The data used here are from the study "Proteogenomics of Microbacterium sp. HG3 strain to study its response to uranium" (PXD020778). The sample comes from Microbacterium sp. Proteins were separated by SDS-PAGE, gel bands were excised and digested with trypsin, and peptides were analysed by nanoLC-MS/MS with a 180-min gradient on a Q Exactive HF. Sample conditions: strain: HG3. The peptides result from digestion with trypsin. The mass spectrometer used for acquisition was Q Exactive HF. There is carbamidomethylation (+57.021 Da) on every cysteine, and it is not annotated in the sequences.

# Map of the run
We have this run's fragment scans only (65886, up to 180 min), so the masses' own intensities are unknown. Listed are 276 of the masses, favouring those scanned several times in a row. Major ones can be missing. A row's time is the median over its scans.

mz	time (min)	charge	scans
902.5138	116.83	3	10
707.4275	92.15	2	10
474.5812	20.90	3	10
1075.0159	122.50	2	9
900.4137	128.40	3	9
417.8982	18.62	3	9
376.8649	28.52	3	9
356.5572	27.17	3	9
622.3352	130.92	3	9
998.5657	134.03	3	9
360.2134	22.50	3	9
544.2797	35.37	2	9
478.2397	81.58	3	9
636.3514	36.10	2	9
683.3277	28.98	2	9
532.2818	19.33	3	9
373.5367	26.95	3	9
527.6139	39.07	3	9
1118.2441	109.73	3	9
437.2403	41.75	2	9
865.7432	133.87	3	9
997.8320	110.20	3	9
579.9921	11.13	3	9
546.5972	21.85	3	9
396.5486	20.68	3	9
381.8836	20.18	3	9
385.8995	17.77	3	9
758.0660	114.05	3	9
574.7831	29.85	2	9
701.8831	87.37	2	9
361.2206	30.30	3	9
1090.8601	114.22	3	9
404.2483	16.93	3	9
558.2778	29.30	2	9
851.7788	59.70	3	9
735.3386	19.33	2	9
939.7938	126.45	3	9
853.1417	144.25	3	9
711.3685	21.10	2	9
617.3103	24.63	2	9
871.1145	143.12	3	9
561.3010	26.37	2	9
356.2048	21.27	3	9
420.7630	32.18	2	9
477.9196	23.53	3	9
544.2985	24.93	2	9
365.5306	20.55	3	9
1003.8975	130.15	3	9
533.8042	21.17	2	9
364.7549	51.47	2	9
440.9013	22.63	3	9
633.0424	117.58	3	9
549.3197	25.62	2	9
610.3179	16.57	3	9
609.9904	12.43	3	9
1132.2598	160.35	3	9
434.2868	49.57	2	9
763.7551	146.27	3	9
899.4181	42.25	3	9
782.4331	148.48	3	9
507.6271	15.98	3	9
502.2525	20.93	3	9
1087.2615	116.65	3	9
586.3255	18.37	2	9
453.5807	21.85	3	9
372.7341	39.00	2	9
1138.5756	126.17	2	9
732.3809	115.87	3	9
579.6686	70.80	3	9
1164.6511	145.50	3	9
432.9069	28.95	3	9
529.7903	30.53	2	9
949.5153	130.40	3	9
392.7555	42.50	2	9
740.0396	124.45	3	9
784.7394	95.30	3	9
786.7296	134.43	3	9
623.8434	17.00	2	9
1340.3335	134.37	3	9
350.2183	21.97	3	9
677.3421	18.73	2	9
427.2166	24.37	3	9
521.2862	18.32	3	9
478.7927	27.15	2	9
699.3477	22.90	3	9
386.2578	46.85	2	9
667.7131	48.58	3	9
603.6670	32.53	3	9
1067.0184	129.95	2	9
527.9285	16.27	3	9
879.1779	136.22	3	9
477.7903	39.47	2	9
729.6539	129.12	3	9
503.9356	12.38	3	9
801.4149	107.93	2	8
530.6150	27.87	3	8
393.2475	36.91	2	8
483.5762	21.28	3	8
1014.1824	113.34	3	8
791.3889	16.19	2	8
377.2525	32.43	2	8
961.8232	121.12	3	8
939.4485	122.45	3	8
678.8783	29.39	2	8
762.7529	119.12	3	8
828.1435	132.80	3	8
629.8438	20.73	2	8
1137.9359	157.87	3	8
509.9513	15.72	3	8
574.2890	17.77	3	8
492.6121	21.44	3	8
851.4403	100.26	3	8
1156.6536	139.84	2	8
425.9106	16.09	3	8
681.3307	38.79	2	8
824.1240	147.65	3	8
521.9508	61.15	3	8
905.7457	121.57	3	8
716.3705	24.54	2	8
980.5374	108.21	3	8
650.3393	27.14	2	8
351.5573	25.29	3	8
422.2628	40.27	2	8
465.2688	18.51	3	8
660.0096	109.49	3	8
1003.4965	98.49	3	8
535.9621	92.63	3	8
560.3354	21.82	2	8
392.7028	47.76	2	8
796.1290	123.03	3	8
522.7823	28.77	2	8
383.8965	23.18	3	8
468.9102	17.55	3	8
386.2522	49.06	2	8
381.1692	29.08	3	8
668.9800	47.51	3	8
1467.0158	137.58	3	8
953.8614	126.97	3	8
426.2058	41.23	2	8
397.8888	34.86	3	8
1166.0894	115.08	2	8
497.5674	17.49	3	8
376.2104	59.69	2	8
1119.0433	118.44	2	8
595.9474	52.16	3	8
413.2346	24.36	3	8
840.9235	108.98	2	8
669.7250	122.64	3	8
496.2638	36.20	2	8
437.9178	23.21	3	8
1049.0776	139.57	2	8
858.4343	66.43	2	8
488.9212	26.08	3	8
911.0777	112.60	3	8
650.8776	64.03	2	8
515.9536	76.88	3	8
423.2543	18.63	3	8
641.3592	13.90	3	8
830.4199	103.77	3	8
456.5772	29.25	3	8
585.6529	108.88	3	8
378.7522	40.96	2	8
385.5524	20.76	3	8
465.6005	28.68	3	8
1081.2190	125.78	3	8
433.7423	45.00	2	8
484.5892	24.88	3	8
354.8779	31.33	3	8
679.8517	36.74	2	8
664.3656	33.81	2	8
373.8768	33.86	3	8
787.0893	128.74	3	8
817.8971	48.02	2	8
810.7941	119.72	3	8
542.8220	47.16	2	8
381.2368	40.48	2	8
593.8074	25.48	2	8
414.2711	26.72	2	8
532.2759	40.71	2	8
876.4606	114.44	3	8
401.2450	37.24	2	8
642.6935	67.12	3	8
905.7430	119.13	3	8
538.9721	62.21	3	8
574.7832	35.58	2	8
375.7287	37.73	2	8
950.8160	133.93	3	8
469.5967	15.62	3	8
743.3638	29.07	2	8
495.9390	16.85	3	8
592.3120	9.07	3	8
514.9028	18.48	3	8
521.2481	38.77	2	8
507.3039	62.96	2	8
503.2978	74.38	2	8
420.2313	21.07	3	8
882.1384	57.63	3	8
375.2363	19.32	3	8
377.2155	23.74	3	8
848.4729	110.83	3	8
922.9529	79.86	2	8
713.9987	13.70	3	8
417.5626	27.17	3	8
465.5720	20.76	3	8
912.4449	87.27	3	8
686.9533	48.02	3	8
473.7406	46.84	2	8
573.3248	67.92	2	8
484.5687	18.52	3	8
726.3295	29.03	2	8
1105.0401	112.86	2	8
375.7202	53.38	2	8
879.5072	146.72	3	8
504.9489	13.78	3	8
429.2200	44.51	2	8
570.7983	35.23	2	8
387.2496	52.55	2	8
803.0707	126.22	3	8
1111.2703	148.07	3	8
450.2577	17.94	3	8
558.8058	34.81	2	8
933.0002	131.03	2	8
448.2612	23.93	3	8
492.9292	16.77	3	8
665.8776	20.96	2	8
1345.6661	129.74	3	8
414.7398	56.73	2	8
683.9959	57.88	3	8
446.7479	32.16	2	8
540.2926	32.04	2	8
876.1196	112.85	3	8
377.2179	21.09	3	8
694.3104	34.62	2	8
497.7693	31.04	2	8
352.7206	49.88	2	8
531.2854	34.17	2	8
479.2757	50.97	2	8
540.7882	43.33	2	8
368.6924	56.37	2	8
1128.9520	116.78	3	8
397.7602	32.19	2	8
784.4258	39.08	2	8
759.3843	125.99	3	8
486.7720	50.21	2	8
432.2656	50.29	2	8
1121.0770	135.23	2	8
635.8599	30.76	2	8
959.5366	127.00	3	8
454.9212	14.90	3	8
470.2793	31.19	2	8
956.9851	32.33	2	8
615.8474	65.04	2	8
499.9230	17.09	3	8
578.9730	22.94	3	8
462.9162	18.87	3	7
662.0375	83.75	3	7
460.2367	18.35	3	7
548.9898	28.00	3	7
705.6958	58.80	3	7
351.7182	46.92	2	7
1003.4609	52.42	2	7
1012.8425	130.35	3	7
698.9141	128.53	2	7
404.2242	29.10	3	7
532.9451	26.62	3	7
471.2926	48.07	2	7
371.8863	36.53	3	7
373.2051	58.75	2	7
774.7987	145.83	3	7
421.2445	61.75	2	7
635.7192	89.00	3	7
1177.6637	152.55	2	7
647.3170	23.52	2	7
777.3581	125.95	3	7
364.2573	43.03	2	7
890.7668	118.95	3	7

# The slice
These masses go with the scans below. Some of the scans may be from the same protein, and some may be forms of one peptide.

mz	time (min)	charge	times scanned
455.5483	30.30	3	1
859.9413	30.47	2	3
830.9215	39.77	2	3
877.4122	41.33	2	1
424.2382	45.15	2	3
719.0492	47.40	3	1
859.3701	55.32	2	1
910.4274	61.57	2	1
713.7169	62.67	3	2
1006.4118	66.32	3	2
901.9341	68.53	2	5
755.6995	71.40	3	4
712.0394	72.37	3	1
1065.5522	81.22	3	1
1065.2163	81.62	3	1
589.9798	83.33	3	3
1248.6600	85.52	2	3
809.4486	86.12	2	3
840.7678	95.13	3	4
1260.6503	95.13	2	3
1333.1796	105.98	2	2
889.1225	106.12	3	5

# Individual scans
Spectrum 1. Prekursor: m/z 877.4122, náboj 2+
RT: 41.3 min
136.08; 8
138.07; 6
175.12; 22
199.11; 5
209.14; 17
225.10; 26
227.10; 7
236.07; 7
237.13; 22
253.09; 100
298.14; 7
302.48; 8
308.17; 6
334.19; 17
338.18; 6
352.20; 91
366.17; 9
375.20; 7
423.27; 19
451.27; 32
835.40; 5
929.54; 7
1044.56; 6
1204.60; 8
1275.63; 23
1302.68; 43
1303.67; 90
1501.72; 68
Peptide call: DHPEACDNTLLIAER
Probability correct: 99%
Lower-ranked matches: nothing close
Source protein: DNA polymerase III subunit alpha (dnaE, A0AAJ5VDJ0, Microbacterium maritypicum)
Peak identities:
* 253.09 = b2
* 1501.72 = y13
* 225.10 = a2
* 1275.63 = y11
* 175.12 = y1
* 1204.60 = y10
* 375.20 = y3
* 929.54 = y8
* 298.14 = int PEA
* 1044.56 = y9

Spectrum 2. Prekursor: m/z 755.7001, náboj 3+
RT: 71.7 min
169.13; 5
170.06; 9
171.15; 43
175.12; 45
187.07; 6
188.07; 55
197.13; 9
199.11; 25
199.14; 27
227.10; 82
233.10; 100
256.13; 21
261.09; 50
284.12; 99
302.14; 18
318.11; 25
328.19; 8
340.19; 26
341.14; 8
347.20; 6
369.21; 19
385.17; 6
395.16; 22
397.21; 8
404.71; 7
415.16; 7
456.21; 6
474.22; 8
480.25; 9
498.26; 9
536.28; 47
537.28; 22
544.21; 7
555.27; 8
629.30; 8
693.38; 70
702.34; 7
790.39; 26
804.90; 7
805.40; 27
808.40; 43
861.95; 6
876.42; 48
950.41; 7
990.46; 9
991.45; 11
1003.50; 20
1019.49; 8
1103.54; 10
Peptide call: MEGPEITATEAVLDN[+0.9840]GRFGTR
Probability correct: 70%
Lower-ranked matches: nothing close
Source protein: Polyribonucleotide nucleotidyltransferase (pnp, A0A4Y4B6L8, Microbacterium maritypicum), if the peptide is right
Peak identities:
* 233.10 = a2
* 284.12 = int EGP
* 693.38 = y6
* 261.09 = b2
* 175.12 = y1
* 808.40 = y7
* 340.19 = int PEI
* 790.39 = y7-H2O
* 318.11 = b3
* 302.14 = int ATE
* 480.25 = y4
* 397.21 = int GPEI
* 1019.49 = y9-NH3
* 328.19 = int VLD
* 544.21 = b5
* 804.90 = y15(2+)
* 404.71 = y7(2+)
* 415.16 = b4
* 347.20 = y6(2+)

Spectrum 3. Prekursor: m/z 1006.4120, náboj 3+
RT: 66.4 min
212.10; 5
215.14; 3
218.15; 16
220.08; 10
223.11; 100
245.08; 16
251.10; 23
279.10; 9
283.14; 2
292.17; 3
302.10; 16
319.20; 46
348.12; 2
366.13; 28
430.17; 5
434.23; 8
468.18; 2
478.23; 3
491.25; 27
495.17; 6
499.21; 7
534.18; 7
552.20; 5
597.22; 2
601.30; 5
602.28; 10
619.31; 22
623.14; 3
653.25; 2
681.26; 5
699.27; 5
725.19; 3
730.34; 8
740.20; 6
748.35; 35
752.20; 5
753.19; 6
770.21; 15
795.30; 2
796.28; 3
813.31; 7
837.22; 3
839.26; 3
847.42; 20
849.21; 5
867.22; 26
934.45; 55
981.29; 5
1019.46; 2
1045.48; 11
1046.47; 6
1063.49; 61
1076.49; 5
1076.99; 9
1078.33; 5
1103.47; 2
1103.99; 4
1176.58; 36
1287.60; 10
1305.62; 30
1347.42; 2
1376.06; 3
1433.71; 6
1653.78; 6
Peptide call: no reliable match

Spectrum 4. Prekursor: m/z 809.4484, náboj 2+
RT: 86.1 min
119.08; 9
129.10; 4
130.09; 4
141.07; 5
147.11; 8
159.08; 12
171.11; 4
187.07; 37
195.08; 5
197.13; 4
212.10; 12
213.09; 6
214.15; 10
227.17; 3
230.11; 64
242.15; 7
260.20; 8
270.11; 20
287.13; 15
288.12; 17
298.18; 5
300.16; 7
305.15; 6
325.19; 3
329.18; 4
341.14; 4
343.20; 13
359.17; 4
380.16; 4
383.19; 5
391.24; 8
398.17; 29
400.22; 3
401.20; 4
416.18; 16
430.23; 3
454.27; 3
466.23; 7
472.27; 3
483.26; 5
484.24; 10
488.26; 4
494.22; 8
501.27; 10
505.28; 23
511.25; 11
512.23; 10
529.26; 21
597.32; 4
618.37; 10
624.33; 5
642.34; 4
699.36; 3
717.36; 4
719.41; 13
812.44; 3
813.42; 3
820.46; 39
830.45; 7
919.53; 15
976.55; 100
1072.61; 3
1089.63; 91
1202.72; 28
Peptide call: GETQILGVTTLNMLK
Probability correct: 99%
Lower-ranked matches: nothing close
Source protein: Polyribonucleotide nucleotidyltransferase (pnp, A0A4Y4B6L8, Microbacterium maritypicum)
Peak identities:
* 976.55 = y9
* 1089.63 = y10
* 230.11 = int TQ
* 820.46 = y7
* 187.07 = b2
* 398.17 = b4-H2O
* 1202.72 = y11
* 505.28 = y4
* 529.26 = b5
* 270.11 = b3-H2O
* 288.12 = b3
* 416.18 = b4
* 919.53 = y8
* 343.20 = int TQI
* 719.41 = y6
* 212.10 = int TQ-H2O
* 159.08 = a2
* 511.25 = b5-H2O
* 512.23 = b5-NH3
* 618.37 = y5
* 214.15 = int QI-CO
* 501.27 = a5
* 391.24 = y3
* 147.11 = y1
* 260.20 = y2
* 242.15 = int QI
* 624.33 = b6-H2O
* 488.26 = y4-NH3
* 359.17 = int LNM
* 642.34 = b6
* 129.10 = y1-H2O
* 171.11 = int LG
* 329.18 = int TLN
* 130.09 = y1-NH3
* 430.23 = int TTLN
* 1072.61 = y10-NH3
* 699.36 = b7
* 227.17 = int IL
* 325.19 = int TQI-H2O

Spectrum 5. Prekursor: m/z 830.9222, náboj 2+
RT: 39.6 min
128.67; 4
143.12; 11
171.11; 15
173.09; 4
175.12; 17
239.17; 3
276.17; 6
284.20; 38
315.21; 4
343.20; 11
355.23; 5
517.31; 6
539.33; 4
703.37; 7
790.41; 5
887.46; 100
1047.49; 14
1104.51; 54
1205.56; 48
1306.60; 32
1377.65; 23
Peptide call: GLIATTGCPSGEIQTR
Probability correct: 99%
Lower-ranked matches: nothing close
Source protein: DNA polymerase III subunit alpha (dnaE, A0AAJ5VDJ0, Microbacterium maritypicum)
Peak identities:
* 887.46 = y8
* 1104.51 = y10
* 1205.56 = y11
* 284.20 = b3
* 1306.60 = y12
* 1377.65 = y13
* 175.12 = y1
* 171.11 = b2
* 1047.49 = y9
* 143.12 = a2
* 703.37 = y6
* 517.31 = y4
* 276.17 = y2
* 355.23 = b4
* 790.41 = y7
* 173.09 = int AT
* 539.33 = b6-H2O

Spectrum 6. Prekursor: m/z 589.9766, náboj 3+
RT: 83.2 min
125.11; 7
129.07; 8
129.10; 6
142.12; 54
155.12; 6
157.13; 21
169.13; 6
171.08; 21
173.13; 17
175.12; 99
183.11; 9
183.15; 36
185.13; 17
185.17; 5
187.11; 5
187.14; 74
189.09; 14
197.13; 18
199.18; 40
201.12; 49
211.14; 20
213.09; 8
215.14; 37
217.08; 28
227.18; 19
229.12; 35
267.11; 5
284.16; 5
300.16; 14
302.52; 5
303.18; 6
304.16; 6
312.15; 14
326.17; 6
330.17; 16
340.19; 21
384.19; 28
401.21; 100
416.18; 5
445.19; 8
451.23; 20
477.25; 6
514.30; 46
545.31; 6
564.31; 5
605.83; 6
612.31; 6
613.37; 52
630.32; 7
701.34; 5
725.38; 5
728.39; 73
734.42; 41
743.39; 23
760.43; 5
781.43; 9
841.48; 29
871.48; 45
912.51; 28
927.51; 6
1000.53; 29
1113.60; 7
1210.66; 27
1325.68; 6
Peptide call: ITDLDPLEHGLIFER
Probability correct: 90%
Lower-ranked matches: nothing close
Source protein: DNA polymerase III subunit alpha (dnaE, A0AAJ5VDJ0, Microbacterium maritypicum)
Peak identities:
* 175.12 = y1
* 187.14 = a2
* 871.48 = y7
* 734.42 = y6
* 215.14 = b2
* 1000.53 = y8
* 1210.66 = y10
* 340.19 = int PLE
* 451.23 = y3
* 197.13 = b2-H2O
* 330.17 = b3
* 312.15 = b3-H2O
* 445.19 = int TDLD
* 1113.60 = y9
* 304.16 = y2
* 326.17 = int LDP
* 1325.68 = y11
* 605.83 = y10(2+)
* 477.25 = int PLEH
* 564.31 = y4
Likely also present: ILTSEQALALDVIPER (3+), giving b2 227.18, y3 401.21, y4 514.30, y5 613.37, y6 728.39, b7 743.39, y7 841.48, y8 912.51, b9 927.51

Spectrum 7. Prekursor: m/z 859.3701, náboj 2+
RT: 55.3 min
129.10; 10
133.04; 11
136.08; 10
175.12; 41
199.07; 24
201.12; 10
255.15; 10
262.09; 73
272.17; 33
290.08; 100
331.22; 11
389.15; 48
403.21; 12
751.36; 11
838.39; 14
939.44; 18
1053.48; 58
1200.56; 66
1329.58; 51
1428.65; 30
Peptide call: CEVEFNTSANYMPR
Probability correct: 99%
Lower-ranked matches: nothing close
Source protein: DNA polymerase III subunit alpha (dnaE, A0AAJ5VDJ0, Microbacterium maritypicum)
Peak identities:
* 290.08 = b2
* 262.09 = a2
* 1200.56 = y10
* 1053.48 = y9
* 1329.58 = y11
* 389.15 = b3
* 175.12 = y1
* 272.17 = y2
* 1428.65 = y12
* 939.44 = y8
* 838.39 = y7
* 403.21 = y3
* 133.04 = a1
* 751.36 = y6
* 255.15 = y2-NH3
* 136.08 = immonium Y

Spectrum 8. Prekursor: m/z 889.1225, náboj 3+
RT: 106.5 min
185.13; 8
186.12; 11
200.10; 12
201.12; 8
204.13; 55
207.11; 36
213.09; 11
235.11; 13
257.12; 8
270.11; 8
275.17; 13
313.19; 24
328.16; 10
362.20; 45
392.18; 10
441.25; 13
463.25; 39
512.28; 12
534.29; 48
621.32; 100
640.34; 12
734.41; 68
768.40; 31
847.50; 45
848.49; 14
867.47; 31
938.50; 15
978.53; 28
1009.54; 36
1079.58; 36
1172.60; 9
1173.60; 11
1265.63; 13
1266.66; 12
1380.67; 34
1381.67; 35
Peptide call: LAQQAQGAVAAYLDGETMLLSATSAGK
Probability correct: 99%
Lower-ranked matches: nothing close
Source protein: Polyribonucleotide nucleotidyltransferase (pnp, A0A4Y4B6L8, Microbacterium maritypicum)
Peak identities:
* 621.32 = y7
* 734.41 = y8
* 204.13 = y2
* 534.29 = y6
* 362.20 = y4
* 847.50 = y9
* 463.25 = y5
* 1009.54 = b11
* 207.11 = int AY-CO
* 1079.58 = y11
* 1381.67 = y14 isotope
* 1380.67 = y14
* 768.40 = b8
* 867.47 = b9
* 978.53 = y10
* 313.19 = b3
* 938.50 = b10
* 441.25 = b4
* 1265.63 = y13
* 235.11 = int AY
* 275.17 = y3
* 640.34 = b6
* 512.28 = b5
* 200.10 = int AQ
* 1173.60 = b12 isotope
* 186.12 = y2-H2O
* 392.18 = int YLD
* 328.16 = int AQQ
* 1172.60 = b12
* 257.12 = int QQ
* 201.12 = int LS
* 185.13 = b2

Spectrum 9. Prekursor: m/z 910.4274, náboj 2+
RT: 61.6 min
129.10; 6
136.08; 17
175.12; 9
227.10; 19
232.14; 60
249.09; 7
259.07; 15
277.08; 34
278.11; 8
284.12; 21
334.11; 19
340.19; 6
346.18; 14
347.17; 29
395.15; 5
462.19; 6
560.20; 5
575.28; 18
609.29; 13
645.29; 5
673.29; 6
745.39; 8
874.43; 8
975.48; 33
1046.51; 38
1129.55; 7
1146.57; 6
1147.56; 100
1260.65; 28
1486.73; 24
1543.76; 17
Peptide call: M[+15.9949]EGPEITATEAVLDN[+0.9840]GR
Probability correct: 99%
Lower-ranked matches: nothing close
Source protein: Polyribonucleotide nucleotidyltransferase (pnp, A0A4Y4B6L8, Microbacterium maritypicum)
Peak identities:
* 1147.56 = y11
* 232.14 = y2
* 1046.51 = y10
* 277.08 = b2
* 975.48 = y9
* 347.17 = y3
* 1260.65 = y12
* 1486.73 = y14
* 284.12 = int EGP
* 334.11 = b3
* 227.10 = int PE
* 575.28 = y5
* 1543.76 = y15
* 259.07 = b2-H2O
* 175.12 = y1
* 745.39 = y7
* 874.43 = y8
* 249.09 = a2
* 1129.55 = y11-H2O
* 673.29 = b6
* 462.19 = y4
* 340.19 = int PEI
* 560.20 = b5
* 645.29 = a6

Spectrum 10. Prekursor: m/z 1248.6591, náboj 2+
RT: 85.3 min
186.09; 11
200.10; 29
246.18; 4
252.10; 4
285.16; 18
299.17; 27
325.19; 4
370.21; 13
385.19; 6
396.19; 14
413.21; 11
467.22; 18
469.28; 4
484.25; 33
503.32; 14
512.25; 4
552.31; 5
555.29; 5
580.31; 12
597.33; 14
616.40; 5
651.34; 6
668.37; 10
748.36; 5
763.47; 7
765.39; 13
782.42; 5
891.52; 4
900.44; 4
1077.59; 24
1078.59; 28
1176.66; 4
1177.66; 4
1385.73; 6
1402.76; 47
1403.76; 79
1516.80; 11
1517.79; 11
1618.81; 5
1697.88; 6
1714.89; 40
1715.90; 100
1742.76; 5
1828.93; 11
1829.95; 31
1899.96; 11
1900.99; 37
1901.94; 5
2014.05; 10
Peptide call: AQVNAIANPTNPEVGEQFLGTVVK
Probability correct: 99%
Lower-ranked matches: nothing close
Source protein: a variant or close relative of Polyribonucleotide nucleotidyltransferase (pnp, A0A4Y4B6L8, Microbacterium maritypicum)
Peak identities:
* 1403.76 = y13 isotope
* 1402.76 = y13
* 1714.89 = y16
* 484.25 = b5
* 200.10 = b2
* 1078.59 = y10 isotope
* 299.17 = b3
* 1077.59 = y10
* 285.16 = int VNA
* 467.22 = b5-NH3
* 503.32 = y5
* 597.33 = b6
* 396.19 = b4-NH3
* 370.21 = int NAIA
* 765.39 = b8-NH3
* 580.31 = b6-NH3
* 413.21 = b4
* 1828.93 = y17
* 1516.80 = y14
* 186.09 = int NA
* 668.37 = b7
* 763.47 = y7
* 1385.73 = y13-NH3
* 1697.88 = y16-NH3
* 651.34 = b7-NH3
* 782.42 = b8
* 616.40 = y6
* 246.18 = y2
* 1177.66 = y11 isotope
* 1176.66 = y11
* 891.52 = y8

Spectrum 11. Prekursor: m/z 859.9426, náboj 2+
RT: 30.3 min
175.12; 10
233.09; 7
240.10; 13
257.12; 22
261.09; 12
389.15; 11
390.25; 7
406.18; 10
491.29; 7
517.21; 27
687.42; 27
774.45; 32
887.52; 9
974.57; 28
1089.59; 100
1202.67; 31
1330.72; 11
Peptide call: MEQQIDSLSPVTSKR
Probability correct: 99%
Lower-ranked matches: nothing close
Source protein: Polyribonucleotide nucleotidyltransferase (pnp, A0A4Y4B6L8, Microbacterium maritypicum)
Peak identities:
* 1089.59 = y10
* 774.45 = y7
* 1202.67 = y11
* 974.57 = y9
* 687.42 = y6
* 517.21 = b4
* 257.12 = int QQ
* 261.09 = b2
* 389.15 = b3
* 175.12 = y1
* 887.52 = y8
* 390.25 = y3
* 491.29 = y4
* 233.09 = a2

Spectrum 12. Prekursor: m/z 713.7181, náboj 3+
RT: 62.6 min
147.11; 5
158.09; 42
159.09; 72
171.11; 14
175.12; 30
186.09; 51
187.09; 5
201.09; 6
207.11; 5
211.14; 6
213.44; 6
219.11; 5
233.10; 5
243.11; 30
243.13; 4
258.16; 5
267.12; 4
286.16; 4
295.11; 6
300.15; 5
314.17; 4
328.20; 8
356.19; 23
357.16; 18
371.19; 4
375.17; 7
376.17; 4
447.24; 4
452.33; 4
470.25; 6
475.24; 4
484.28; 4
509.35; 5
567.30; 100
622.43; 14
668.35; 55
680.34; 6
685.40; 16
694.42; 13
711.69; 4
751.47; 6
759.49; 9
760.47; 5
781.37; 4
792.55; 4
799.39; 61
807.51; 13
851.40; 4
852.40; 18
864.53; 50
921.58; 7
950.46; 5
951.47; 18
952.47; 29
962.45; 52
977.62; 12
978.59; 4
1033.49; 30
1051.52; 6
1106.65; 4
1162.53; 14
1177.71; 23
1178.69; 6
Peptide call: NAGIKPIIGLEAYMTPGTHR
Probability correct: 99%
Lower-ranked matches: nothing close
Source protein: a variant or close relative of DNA polymerase III subunit alpha (dnaE, A0AAJ5VDJ0, Microbacterium maritypicum)
Peak identities:
* 567.30 = y5
* 799.39 = y7
* 668.35 = y6
* 962.45 = y8
* 186.09 = b2
* 864.53 = b9
* 158.09 = a2
* 1033.49 = y9
* 243.11 = b3
* 175.12 = y1
* 356.19 = b4
* 1177.71 = b12
* 1162.53 = y10
* 171.11 = int GI
* 807.51 = b8
* 694.42 = b7
* 977.62 = b10
* 328.20 = a4
* 201.09 = int EA
* 295.11 = int YM
* 211.14 = int PI
* 470.25 = y4
* 233.10 = int MT
* 300.15 = int GLE
* 207.11 = y3(2+)
* 452.33 = int IKPI
* 314.17 = int LEA
* 267.12 = int YM-CO
* 1106.65 = b11
* 781.37 = y7-H2O
* 371.19 = int GLEA
* 243.13 = int LE

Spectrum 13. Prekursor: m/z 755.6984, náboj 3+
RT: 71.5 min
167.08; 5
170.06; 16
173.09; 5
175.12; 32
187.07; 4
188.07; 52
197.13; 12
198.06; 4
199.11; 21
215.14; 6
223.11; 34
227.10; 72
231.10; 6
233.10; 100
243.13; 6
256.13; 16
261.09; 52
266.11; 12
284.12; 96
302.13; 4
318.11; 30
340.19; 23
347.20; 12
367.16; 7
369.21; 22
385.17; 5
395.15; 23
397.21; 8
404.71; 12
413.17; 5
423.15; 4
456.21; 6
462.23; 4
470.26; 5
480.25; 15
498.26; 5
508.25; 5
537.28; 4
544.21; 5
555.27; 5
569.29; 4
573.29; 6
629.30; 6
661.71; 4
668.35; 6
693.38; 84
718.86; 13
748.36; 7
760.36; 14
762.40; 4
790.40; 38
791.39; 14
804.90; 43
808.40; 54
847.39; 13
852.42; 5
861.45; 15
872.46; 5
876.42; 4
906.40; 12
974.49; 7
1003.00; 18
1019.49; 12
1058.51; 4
Peptide call: MEGPEITATEAVLDN[+0.9840]GRFGTR
Probability correct: 99%
Lower-ranked matches: nothing close
Source protein: Polyribonucleotide nucleotidyltransferase (pnp, A0A4Y4B6L8, Microbacterium maritypicum)
Peak identities:
* 233.10 = a2
* 284.12 = int EGP
* 693.38 = y6
* 227.10 = int PE
* 808.40 = y7
* 261.09 = b2
* 804.90 = y15(2+)
* 790.40 = y7-H2O
* 175.12 = y1
* 318.11 = b3
* 340.19 = int PEI
* 199.11 = int PE-CO
* 1003.00 = y19(2+)
* 861.45 = y16(2+)
* 480.25 = y4
* 791.39 = y7-NH3
* 718.86 = y13(2+)
* 266.11 = int EGP-H2O
* 1019.49 = y9-NH3
* 906.40 = y8-NH3
* 347.20 = y6(2+)
* 197.13 = int IT-H2O
* 404.71 = y7(2+)
* 397.21 = int GPEI
* 974.49 = y18(2+)
* 215.14 = int IT
* 231.10 = int TE
* 243.13 = int EI
* 173.09 = int TA
* 544.21 = b5
* 413.17 = int EGPE
* 302.13 = int ATE
* 1058.51 = y20-H2O(2+)
* 187.07 = int EG

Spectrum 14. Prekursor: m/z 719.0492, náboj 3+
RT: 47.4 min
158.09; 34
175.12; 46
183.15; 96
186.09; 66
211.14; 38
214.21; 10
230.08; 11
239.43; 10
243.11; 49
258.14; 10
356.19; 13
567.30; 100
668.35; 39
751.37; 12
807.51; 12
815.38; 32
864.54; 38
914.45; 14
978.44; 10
Against scan 12, the neutral mass is about 15.99 Da heavier. The peaks in common include scan 12's b2, b3, b4, b8, b9, y1, y5 and y6. Moved by the same mass: scan 12's y7 to 815.38, y8 to 978.44.
Peptide call: NAGIKPIIGLEAYM[+15.9949]TPGTHR
Probability correct: 99%
Lower-ranked matches: nothing close
Source protein: a variant or close relative of DNA polymerase III subunit alpha (dnaE, A0AAJ5VDJ0, Microbacterium maritypicum)
Peak identities:
* 567.30 = y5
* 183.15 = int PI-CO
* 186.09 = b2
* 243.11 = b3
* 175.12 = y1
* 668.35 = y6
* 864.54 = b9
* 211.14 = int PI
* 158.09 = a2
* 815.38 = y7
* 914.45 = y8-CH4SO
* 356.19 = b4
* 807.51 = b8
* 978.44 = y8

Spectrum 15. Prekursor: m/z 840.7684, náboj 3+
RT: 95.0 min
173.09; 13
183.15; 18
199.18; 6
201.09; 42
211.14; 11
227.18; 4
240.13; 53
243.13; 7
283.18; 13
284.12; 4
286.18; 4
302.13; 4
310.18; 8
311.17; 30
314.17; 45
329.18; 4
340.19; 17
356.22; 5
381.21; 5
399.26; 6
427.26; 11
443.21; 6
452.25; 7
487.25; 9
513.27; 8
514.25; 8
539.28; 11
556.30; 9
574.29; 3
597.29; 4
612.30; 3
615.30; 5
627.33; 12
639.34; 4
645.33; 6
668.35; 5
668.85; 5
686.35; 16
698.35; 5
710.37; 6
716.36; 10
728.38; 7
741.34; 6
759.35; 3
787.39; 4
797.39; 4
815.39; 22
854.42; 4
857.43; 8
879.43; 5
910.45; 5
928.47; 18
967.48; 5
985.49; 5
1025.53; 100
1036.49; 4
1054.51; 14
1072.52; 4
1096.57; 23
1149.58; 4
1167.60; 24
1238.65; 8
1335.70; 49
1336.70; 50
Peptide call: AELIEATEAGSLPAAAPLEFSAAYK
Probability correct: 99%
Lower-ranked matches: nothing close
Source protein: Polyribonucleotide nucleotidyltransferase (pnp, A0A4Y4B6L8, Microbacterium maritypicum)
Peak identities:
* 1025.53 = y9
* 240.13 = int PAA
* 1336.70 = y13 isotope
* 1335.70 = y13
* 314.17 = b3
* 201.09 = b2
* 311.17 = int PAAA
* 1167.60 = y11
* 1096.57 = y10
* 815.39 = y7
* 928.47 = b9
* 183.15 = int LP-CO
* 340.19 = int PLE
* 686.35 = y6
* 1054.51 = b11-H2O
* 173.09 = a2
* 627.33 = b6
* 427.26 = b4
* 211.14 = int LP
* 539.28 = y5
* 556.30 = b5
* 487.25 = int PLEF
* 1238.65 = y12
* 857.43 = b8
* 513.27 = y9(2+)
* 310.18 = y2
* 452.25 = y4
* 243.13 = int EL
* 728.38 = b7
* 710.37 = b7-H2O
* 199.18 = int LI-CO
* 399.26 = a4
* 645.33 = int PLEFSA
* 985.49 = b10
* 910.45 = b9-H2O
* 381.21 = y3
* 967.48 = b10-H2O
* 668.35 = y13(2+)
* 356.22 = int ELI
* 227.18 = int LI
* 284.12 = int EAT-H2O
* 302.13 = int EAT
* 1072.52 = b11
* 286.18 = a3
* 329.18 = int AGSL
* 574.29 = int PLEFS

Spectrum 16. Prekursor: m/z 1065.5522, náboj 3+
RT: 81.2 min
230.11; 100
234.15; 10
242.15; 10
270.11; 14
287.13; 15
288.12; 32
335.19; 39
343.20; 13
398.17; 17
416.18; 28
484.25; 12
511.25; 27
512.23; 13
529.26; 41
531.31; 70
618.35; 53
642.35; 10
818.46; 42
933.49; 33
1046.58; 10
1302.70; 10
Peptide call: GETQILGVTTLN[+0.9840]M[+15.9949]LKMEQQIDSLSPITSK via the M+2 peak
Probability correct: 30%
Lower-ranked matches: GETQILGVTTLNM[+15.9949]LKMEQ[+0.9840]QIDSLSPITSK via the M+2 peak, probability 10%; GETQILGVTTLNM[+15.9949]LKMEQQ[+0.9840]IDSLSPITSK via the M+2 peak, probability 10%; GETQILGVTTLNMLKM[+15.9949]EQQIDSLSPITSK via the M+3 peak, probability 5%
Source protein: a variant or close relative of Polyribonucleotide nucleotidyltransferase (pnp, A0A4Y4B6L8, Microbacterium maritypicum), if the peptide is right
Peak identities (best match):
* 529.26 = b5
* 335.19 = y3
* 288.12 = b3
* 416.18 = b4
* 511.25 = b5-H2O
* 398.17 = b4-H2O
* 270.11 = b3-H2O
* 343.20 = int TQI
* 512.23 = b5-NH3
* 642.35 = b6
* 234.15 = y2

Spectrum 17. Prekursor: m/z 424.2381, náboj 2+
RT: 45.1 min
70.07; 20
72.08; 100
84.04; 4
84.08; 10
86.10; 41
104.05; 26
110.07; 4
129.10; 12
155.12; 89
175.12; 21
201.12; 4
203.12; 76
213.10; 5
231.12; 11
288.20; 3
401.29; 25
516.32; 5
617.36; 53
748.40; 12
Peptide call: VMTDLLR
Probability correct: 99%
Lower-ranked matches: nothing close
Source protein: DNA polymerase III subunit alpha (dnaE, A0AAJ5VDJ0, Microbacterium maritypicum)
Peak identities:
* 72.08 = immonium V
* 203.12 = a2
* 617.36 = y5
* 86.10 = immonium L/I
* 104.05 = immonium M
* 401.29 = y3
* 175.12 = y1
* 748.40 = y6
* 231.12 = b2
* 516.32 = y4
* 288.20 = y2

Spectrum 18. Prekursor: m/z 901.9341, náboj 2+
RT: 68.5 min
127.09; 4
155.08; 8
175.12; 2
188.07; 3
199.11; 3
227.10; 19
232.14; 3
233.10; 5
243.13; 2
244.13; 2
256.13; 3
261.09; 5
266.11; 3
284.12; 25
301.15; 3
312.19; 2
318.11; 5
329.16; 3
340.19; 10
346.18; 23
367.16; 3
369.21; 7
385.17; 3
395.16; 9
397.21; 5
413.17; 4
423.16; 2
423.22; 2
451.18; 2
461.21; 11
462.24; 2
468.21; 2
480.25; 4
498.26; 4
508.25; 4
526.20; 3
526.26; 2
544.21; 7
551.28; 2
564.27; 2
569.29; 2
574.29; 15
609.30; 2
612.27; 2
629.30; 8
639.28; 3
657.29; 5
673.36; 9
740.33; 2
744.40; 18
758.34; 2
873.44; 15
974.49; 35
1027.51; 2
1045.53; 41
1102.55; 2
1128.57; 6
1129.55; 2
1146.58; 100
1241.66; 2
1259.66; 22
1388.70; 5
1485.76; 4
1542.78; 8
Compared with scan 13, the neutral mass is about 462.22 Da lighter. Recurring here: that scan's b2, b3, b5 and y1. Moved by the same mass: scan 13's y7 to 346.18 (y3 here).
Peptide call: MEGPEITATEAVLDNGR
Probability correct: 99%
Lower-ranked matches: nothing close
Source protein: Polyribonucleotide nucleotidyltransferase (pnp, A0A4Y4B6L8, Microbacterium maritypicum)
Peak identities:
* 1146.58 = y11
* 1045.53 = y10
* 974.49 = y9
* 284.12 = int EGP
* 346.18 = y3
* 1259.66 = y12
* 227.10 = int PE
* 744.40 = y7
* 574.29 = y5
* 873.44 = y8
* 461.21 = y4
* 340.19 = int PEI
* 673.36 = y6
* 155.08 = int GP
* 1542.78 = y15
* 629.30 = a6
* 544.21 = b5
* 1128.57 = y11-H2O
* 1388.70 = y13
* 233.10 = a2
* 657.29 = b6
* 397.21 = int GPEI
* 318.11 = b3
* 261.09 = b2
* 127.09 = int GP-CO
* 413.17 = int EGPE
* 1485.76 = y14
* 199.11 = int PE-CO
* 526.20 = b5-H2O
* 266.11 = int EGP-H2O
* 329.16 = y3-NH3
* 232.14 = y2
* 639.28 = b6-H2O
* 175.12 = y1
* 1027.51 = y10-H2O
* 740.33 = b7-H2O
* 243.13 = int EI
* 1129.55 = y11-NH3
* 758.34 = b7
* 1241.66 = y12-H2O

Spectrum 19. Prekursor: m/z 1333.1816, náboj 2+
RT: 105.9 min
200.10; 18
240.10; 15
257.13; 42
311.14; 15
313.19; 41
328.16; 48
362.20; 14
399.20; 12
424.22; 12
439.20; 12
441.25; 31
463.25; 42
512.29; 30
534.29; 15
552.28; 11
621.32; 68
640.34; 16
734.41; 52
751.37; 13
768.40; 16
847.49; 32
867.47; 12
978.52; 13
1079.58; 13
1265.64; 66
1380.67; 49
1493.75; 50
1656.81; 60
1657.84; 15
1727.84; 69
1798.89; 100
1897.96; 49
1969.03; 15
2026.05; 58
The same neutral mass as scan 8, in a different charge state. The peaks in common include scan 8's y6, y7, y8, y9, y10, y11, y13 and y14.
Peptide call: LAQQAQGAVAAYLDGETMLLSATSAGK
Probability correct: 99%
Lower-ranked matches: nothing close
Source protein: Polyribonucleotide nucleotidyltransferase (pnp, A0A4Y4B6L8, Microbacterium maritypicum)
Peak identities:
* 1798.89 = y18
* 1727.84 = y17
* 621.32 = y7
* 1265.64 = y13
* 1656.81 = y16
* 734.41 = y8
* 1493.75 = y15
* 1897.96 = y19
* 1380.67 = y14
* 328.16 = int AQQ
* 463.25 = y5
* 257.13 = int QQ
* 313.19 = b3
* 847.49 = y9
* 441.25 = b4
* 512.29 = b5
* 200.10 = int AQ
* 640.34 = b6
* 768.40 = b8
* 534.29 = y6
* 362.20 = y4
* 978.52 = y10
* 751.37 = b8-NH3
* 1079.58 = y11
* 399.20 = int AQQA
* 867.47 = b9
* 424.22 = b4-NH3

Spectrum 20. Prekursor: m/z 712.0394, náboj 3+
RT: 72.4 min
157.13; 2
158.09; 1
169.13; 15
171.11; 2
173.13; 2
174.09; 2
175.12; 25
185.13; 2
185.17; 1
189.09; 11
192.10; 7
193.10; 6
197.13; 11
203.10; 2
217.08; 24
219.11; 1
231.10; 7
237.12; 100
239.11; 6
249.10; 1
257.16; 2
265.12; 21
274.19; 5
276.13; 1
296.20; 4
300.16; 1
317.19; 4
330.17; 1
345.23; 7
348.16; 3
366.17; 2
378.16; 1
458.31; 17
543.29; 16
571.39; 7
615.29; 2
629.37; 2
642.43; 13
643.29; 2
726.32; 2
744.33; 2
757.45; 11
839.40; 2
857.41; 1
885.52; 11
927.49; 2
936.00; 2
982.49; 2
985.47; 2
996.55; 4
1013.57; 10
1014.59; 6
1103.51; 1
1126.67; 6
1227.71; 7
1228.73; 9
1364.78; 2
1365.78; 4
Peptide call: TYTEFQHTLQQDAILAVR
Probability correct: 99%
Lower-ranked matches: nothing close
Source protein: DNA polymerase III subunit alpha (dnaE, A0AAJ5VDJ0, Microbacterium maritypicum)
Peak identities:
* 237.12 = a2
* 175.12 = y1
* 265.12 = b2
* 458.31 = y4
* 642.43 = y6
* 757.45 = y7
* 885.52 = y8
* 1013.57 = y9
* 571.39 = y5
* 345.23 = y3
* 231.10 = int TE
* 1227.71 = y11
* 1126.67 = y10
* 239.11 = int HT
* 274.19 = y2
* 996.55 = y9-NH3
* 348.16 = b3-H2O
* 366.17 = b3
* 203.10 = int TE-CO
* 1364.78 = y12
* 171.11 = int AV
* 157.13 = int AI-CO
* 185.13 = int AI
* 257.16 = y2-NH3
* 276.13 = int FQ
* 1103.51 = b9-H2O
* 378.16 = int TEF
* 300.16 = int DAI
* 158.09 = y1-NH3

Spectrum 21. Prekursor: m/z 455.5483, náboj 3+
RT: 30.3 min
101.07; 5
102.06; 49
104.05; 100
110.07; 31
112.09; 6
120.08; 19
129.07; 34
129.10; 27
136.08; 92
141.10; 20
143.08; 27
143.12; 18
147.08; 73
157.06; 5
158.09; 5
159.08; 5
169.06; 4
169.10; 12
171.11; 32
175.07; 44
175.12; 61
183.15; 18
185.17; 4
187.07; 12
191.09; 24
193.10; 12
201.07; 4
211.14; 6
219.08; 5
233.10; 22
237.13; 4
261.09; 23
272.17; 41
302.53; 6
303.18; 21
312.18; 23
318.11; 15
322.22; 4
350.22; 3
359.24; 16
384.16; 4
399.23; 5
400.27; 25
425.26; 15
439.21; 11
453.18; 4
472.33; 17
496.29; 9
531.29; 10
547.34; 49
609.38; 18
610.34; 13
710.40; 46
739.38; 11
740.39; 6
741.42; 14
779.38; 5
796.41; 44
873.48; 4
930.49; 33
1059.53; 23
Peptide call: SSMEGYYFKPR
Probability correct: 95%
Lower-ranked matches: nothing close
Source protein: DNA polymerase III subunit alpha (dnaE, A0AAJ5VDJ0, Microbacterium maritypicum)
Peak identities:
* 104.05 = immonium M
* 136.08 = immonium Y
* 147.08 = a2
* 175.12 = y1
* 547.34 = y4
* 102.06 = immonium E
* 710.40 = y5
* 175.07 = b2
* 272.17 = y2
* 930.49 = y7
* 400.27 = y3
* 191.09 = int SM-CO
* 261.09 = int ME
* 1059.53 = y8
* 233.10 = int ME-CO
* 120.08 = immonium F
* 318.11 = int MEG
* 187.07 = int EG
* 112.09 = immonium R-NH3
* 158.09 = y1-NH3
* 159.08 = int EG-CO
* 219.08 = int SM
* 157.06 = b2-H2O
* 384.16 = int GYY
* 201.07 = int SM-H2O
* 169.06 = int EG-H2O

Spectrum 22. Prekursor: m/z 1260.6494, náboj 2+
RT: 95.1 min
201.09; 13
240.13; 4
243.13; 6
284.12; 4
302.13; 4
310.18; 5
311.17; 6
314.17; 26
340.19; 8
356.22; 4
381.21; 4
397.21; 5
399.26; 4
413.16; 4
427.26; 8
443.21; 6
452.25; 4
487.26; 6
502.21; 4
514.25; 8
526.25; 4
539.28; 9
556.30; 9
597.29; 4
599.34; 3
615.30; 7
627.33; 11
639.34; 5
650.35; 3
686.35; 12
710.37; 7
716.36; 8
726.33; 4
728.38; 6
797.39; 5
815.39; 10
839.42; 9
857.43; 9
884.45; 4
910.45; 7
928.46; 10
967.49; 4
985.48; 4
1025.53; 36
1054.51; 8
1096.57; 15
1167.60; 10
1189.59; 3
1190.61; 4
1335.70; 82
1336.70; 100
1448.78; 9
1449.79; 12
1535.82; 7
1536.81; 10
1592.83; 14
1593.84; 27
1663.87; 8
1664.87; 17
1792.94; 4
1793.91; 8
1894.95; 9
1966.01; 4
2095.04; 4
The same neutral mass as scan 15, in a different charge state and at about the same time. The peaks in common include that scan's y4, y5, y6, y7, y9, y10, y11 and y13.
Peptide call: AELIEATEAGSLPAAAPLEFSAAYK
Probability correct: 99%
Lower-ranked matches: nothing close
Source protein: Polyribonucleotide nucleotidyltransferase (pnp, A0A4Y4B6L8, Microbacterium maritypicum)
Peak identities:
* 1336.70 = y13 isotope
* 1335.70 = y13
* 1025.53 = y9
* 1593.84 = b17 isotope
* 314.17 = b3
* 1096.57 = y10
* 1592.83 = b17
* 201.09 = b2
* 686.35 = y6
* 1449.79 = y14 isotope
* 627.33 = b6
* 815.39 = y7
* 1167.60 = y11
* 1536.81 = y15 isotope
* 928.46 = b9
* 839.42 = b8-H2O
* 857.43 = b8
* 1448.78 = y14
* 556.30 = b5
* 539.28 = y5
* 427.26 = b4
* 1054.51 = b11-H2O
* 340.19 = int PLE
* 1663.87 = y17
* 710.37 = b7-H2O
* 910.45 = b9-H2O
* 1535.82 = y15
* 728.38 = b7
* 487.26 = int PLEF
* 243.13 = int EL
* 311.17 = int PAAA
* 310.18 = y2
* 381.21 = y3
* 985.48 = b10
* 284.12 = int EAT-H2O
* 452.25 = y4
* 302.13 = int EAT
* 399.26 = a4
* 356.22 = int ELI
* 240.13 = int PAA
* 599.34 = a6

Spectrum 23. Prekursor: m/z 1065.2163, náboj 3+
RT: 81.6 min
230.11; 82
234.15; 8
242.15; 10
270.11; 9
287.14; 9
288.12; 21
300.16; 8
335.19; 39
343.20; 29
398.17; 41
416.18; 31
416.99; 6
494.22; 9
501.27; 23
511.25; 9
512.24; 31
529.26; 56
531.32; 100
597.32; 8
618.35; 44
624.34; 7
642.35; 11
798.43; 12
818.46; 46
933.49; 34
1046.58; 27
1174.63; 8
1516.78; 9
Compared with scan 4, this peptide measures about 1575.74 Da heavier. The peaks in common include scan 4's b3, b4, b5 and b6.
Peptide call: GETQILGVTTLNM[+15.9949]LKM[+15.9949]EQQIDSLSPVTSK
Probability correct: 90%
Lower-ranked matches: nothing close
Source protein: Polyribonucleotide nucleotidyltransferase (pnp, A0A4Y4B6L8, Microbacterium maritypicum)
Peak identities:
* 531.32 = y5
* 230.11 = int TQ
* 529.26 = b5
* 818.46 = y8
* 618.35 = y6
* 398.17 = b4-H2O
* 335.19 = y3
* 933.49 = y9
* 512.24 = b5-NH3
* 416.18 = b4
* 343.20 = int TQI
* 1046.58 = y10
* 501.27 = a5
* 288.12 = b3
* 798.43 = b8
* 642.35 = b6
* 242.15 = int QI
* 270.11 = b3-H2O
* 511.25 = b5-H2O
* 1174.63 = y11
* 234.15 = y2
* 624.34 = b6-H2O

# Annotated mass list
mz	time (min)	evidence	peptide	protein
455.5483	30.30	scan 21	SSMEGYYFKPR	dnaE
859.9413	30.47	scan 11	MEQQIDSLSPVTSKR	pnp
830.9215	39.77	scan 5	GLIATTGCPSGEIQTR	dnaE
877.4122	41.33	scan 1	DHPEACDNTLLIAER	dnaE
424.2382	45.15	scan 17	VMTDLLR	dnaE
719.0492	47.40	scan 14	NAGIKPIIGLEAYM[+15.9949]TPGTHR	a variant or close relative of dnaE
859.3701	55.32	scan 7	CEVEFNTSANYMPR	dnaE
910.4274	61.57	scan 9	M[+15.9949]EGPEITATEAVLDN[+0.9840]GR	pnp
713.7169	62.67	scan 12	NAGIKPIIGLEAYMTPGTHR	a variant or close relative of dnaE
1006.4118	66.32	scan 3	not assigned	-
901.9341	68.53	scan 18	MEGPEITATEAVLDNGR	pnp
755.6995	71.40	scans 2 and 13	MEGPEITATEAVLDN[+0.9840]GRFGTR	pnp
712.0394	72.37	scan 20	TYTEFQHTLQQDAILAVR	dnaE
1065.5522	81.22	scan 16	GETQILGVTTLN[+0.9840]M[+15.9949]LKMEQQIDSLSPITSK via the M+2 peak (only a guess)	a variant or close relative of pnp, if the peptide is right
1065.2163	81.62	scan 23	GETQILGVTTLNM[+15.9949]LKM[+15.9949]EQQIDSLSPVTSK	pnp
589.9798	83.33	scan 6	ITDLDPLEHGLIFER	dnaE
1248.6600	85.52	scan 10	AQVNAIANPTNPEVGEQFLGTVVK	a variant or close relative of pnp
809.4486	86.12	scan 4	GETQILGVTTLNMLK	pnp
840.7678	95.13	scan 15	AELIEATEAGSLPAAAPLEFSAAYK	pnp
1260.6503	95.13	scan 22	AELIEATEAGSLPAAAPLEFSAAYK	pnp
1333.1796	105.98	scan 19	LAQQAQGAVAAYLDGETMLLSATSAGK	pnp
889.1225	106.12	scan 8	LAQQAQGAVAAYLDGETMLLSATSAGK	pnp

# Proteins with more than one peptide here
- Scans 1, 5, 6, 7, 12, 14, 17, 20 and 21: 8 peptides of DNA polymerase III subunit alpha (dnaE, A0AAJ5VDJ0, Microbacterium maritypicum) or of its close relatives.
- Scans 4, 8, 9, 10, 11, 13, 15, 18, 19, 22 and 23: 8 peptides of Polyribonucleotide nucleotidyltransferase (pnp, A0A4Y4B6L8, Microbacterium maritypicum) or of its close relatives. Scans 2 and 16 may belong here too.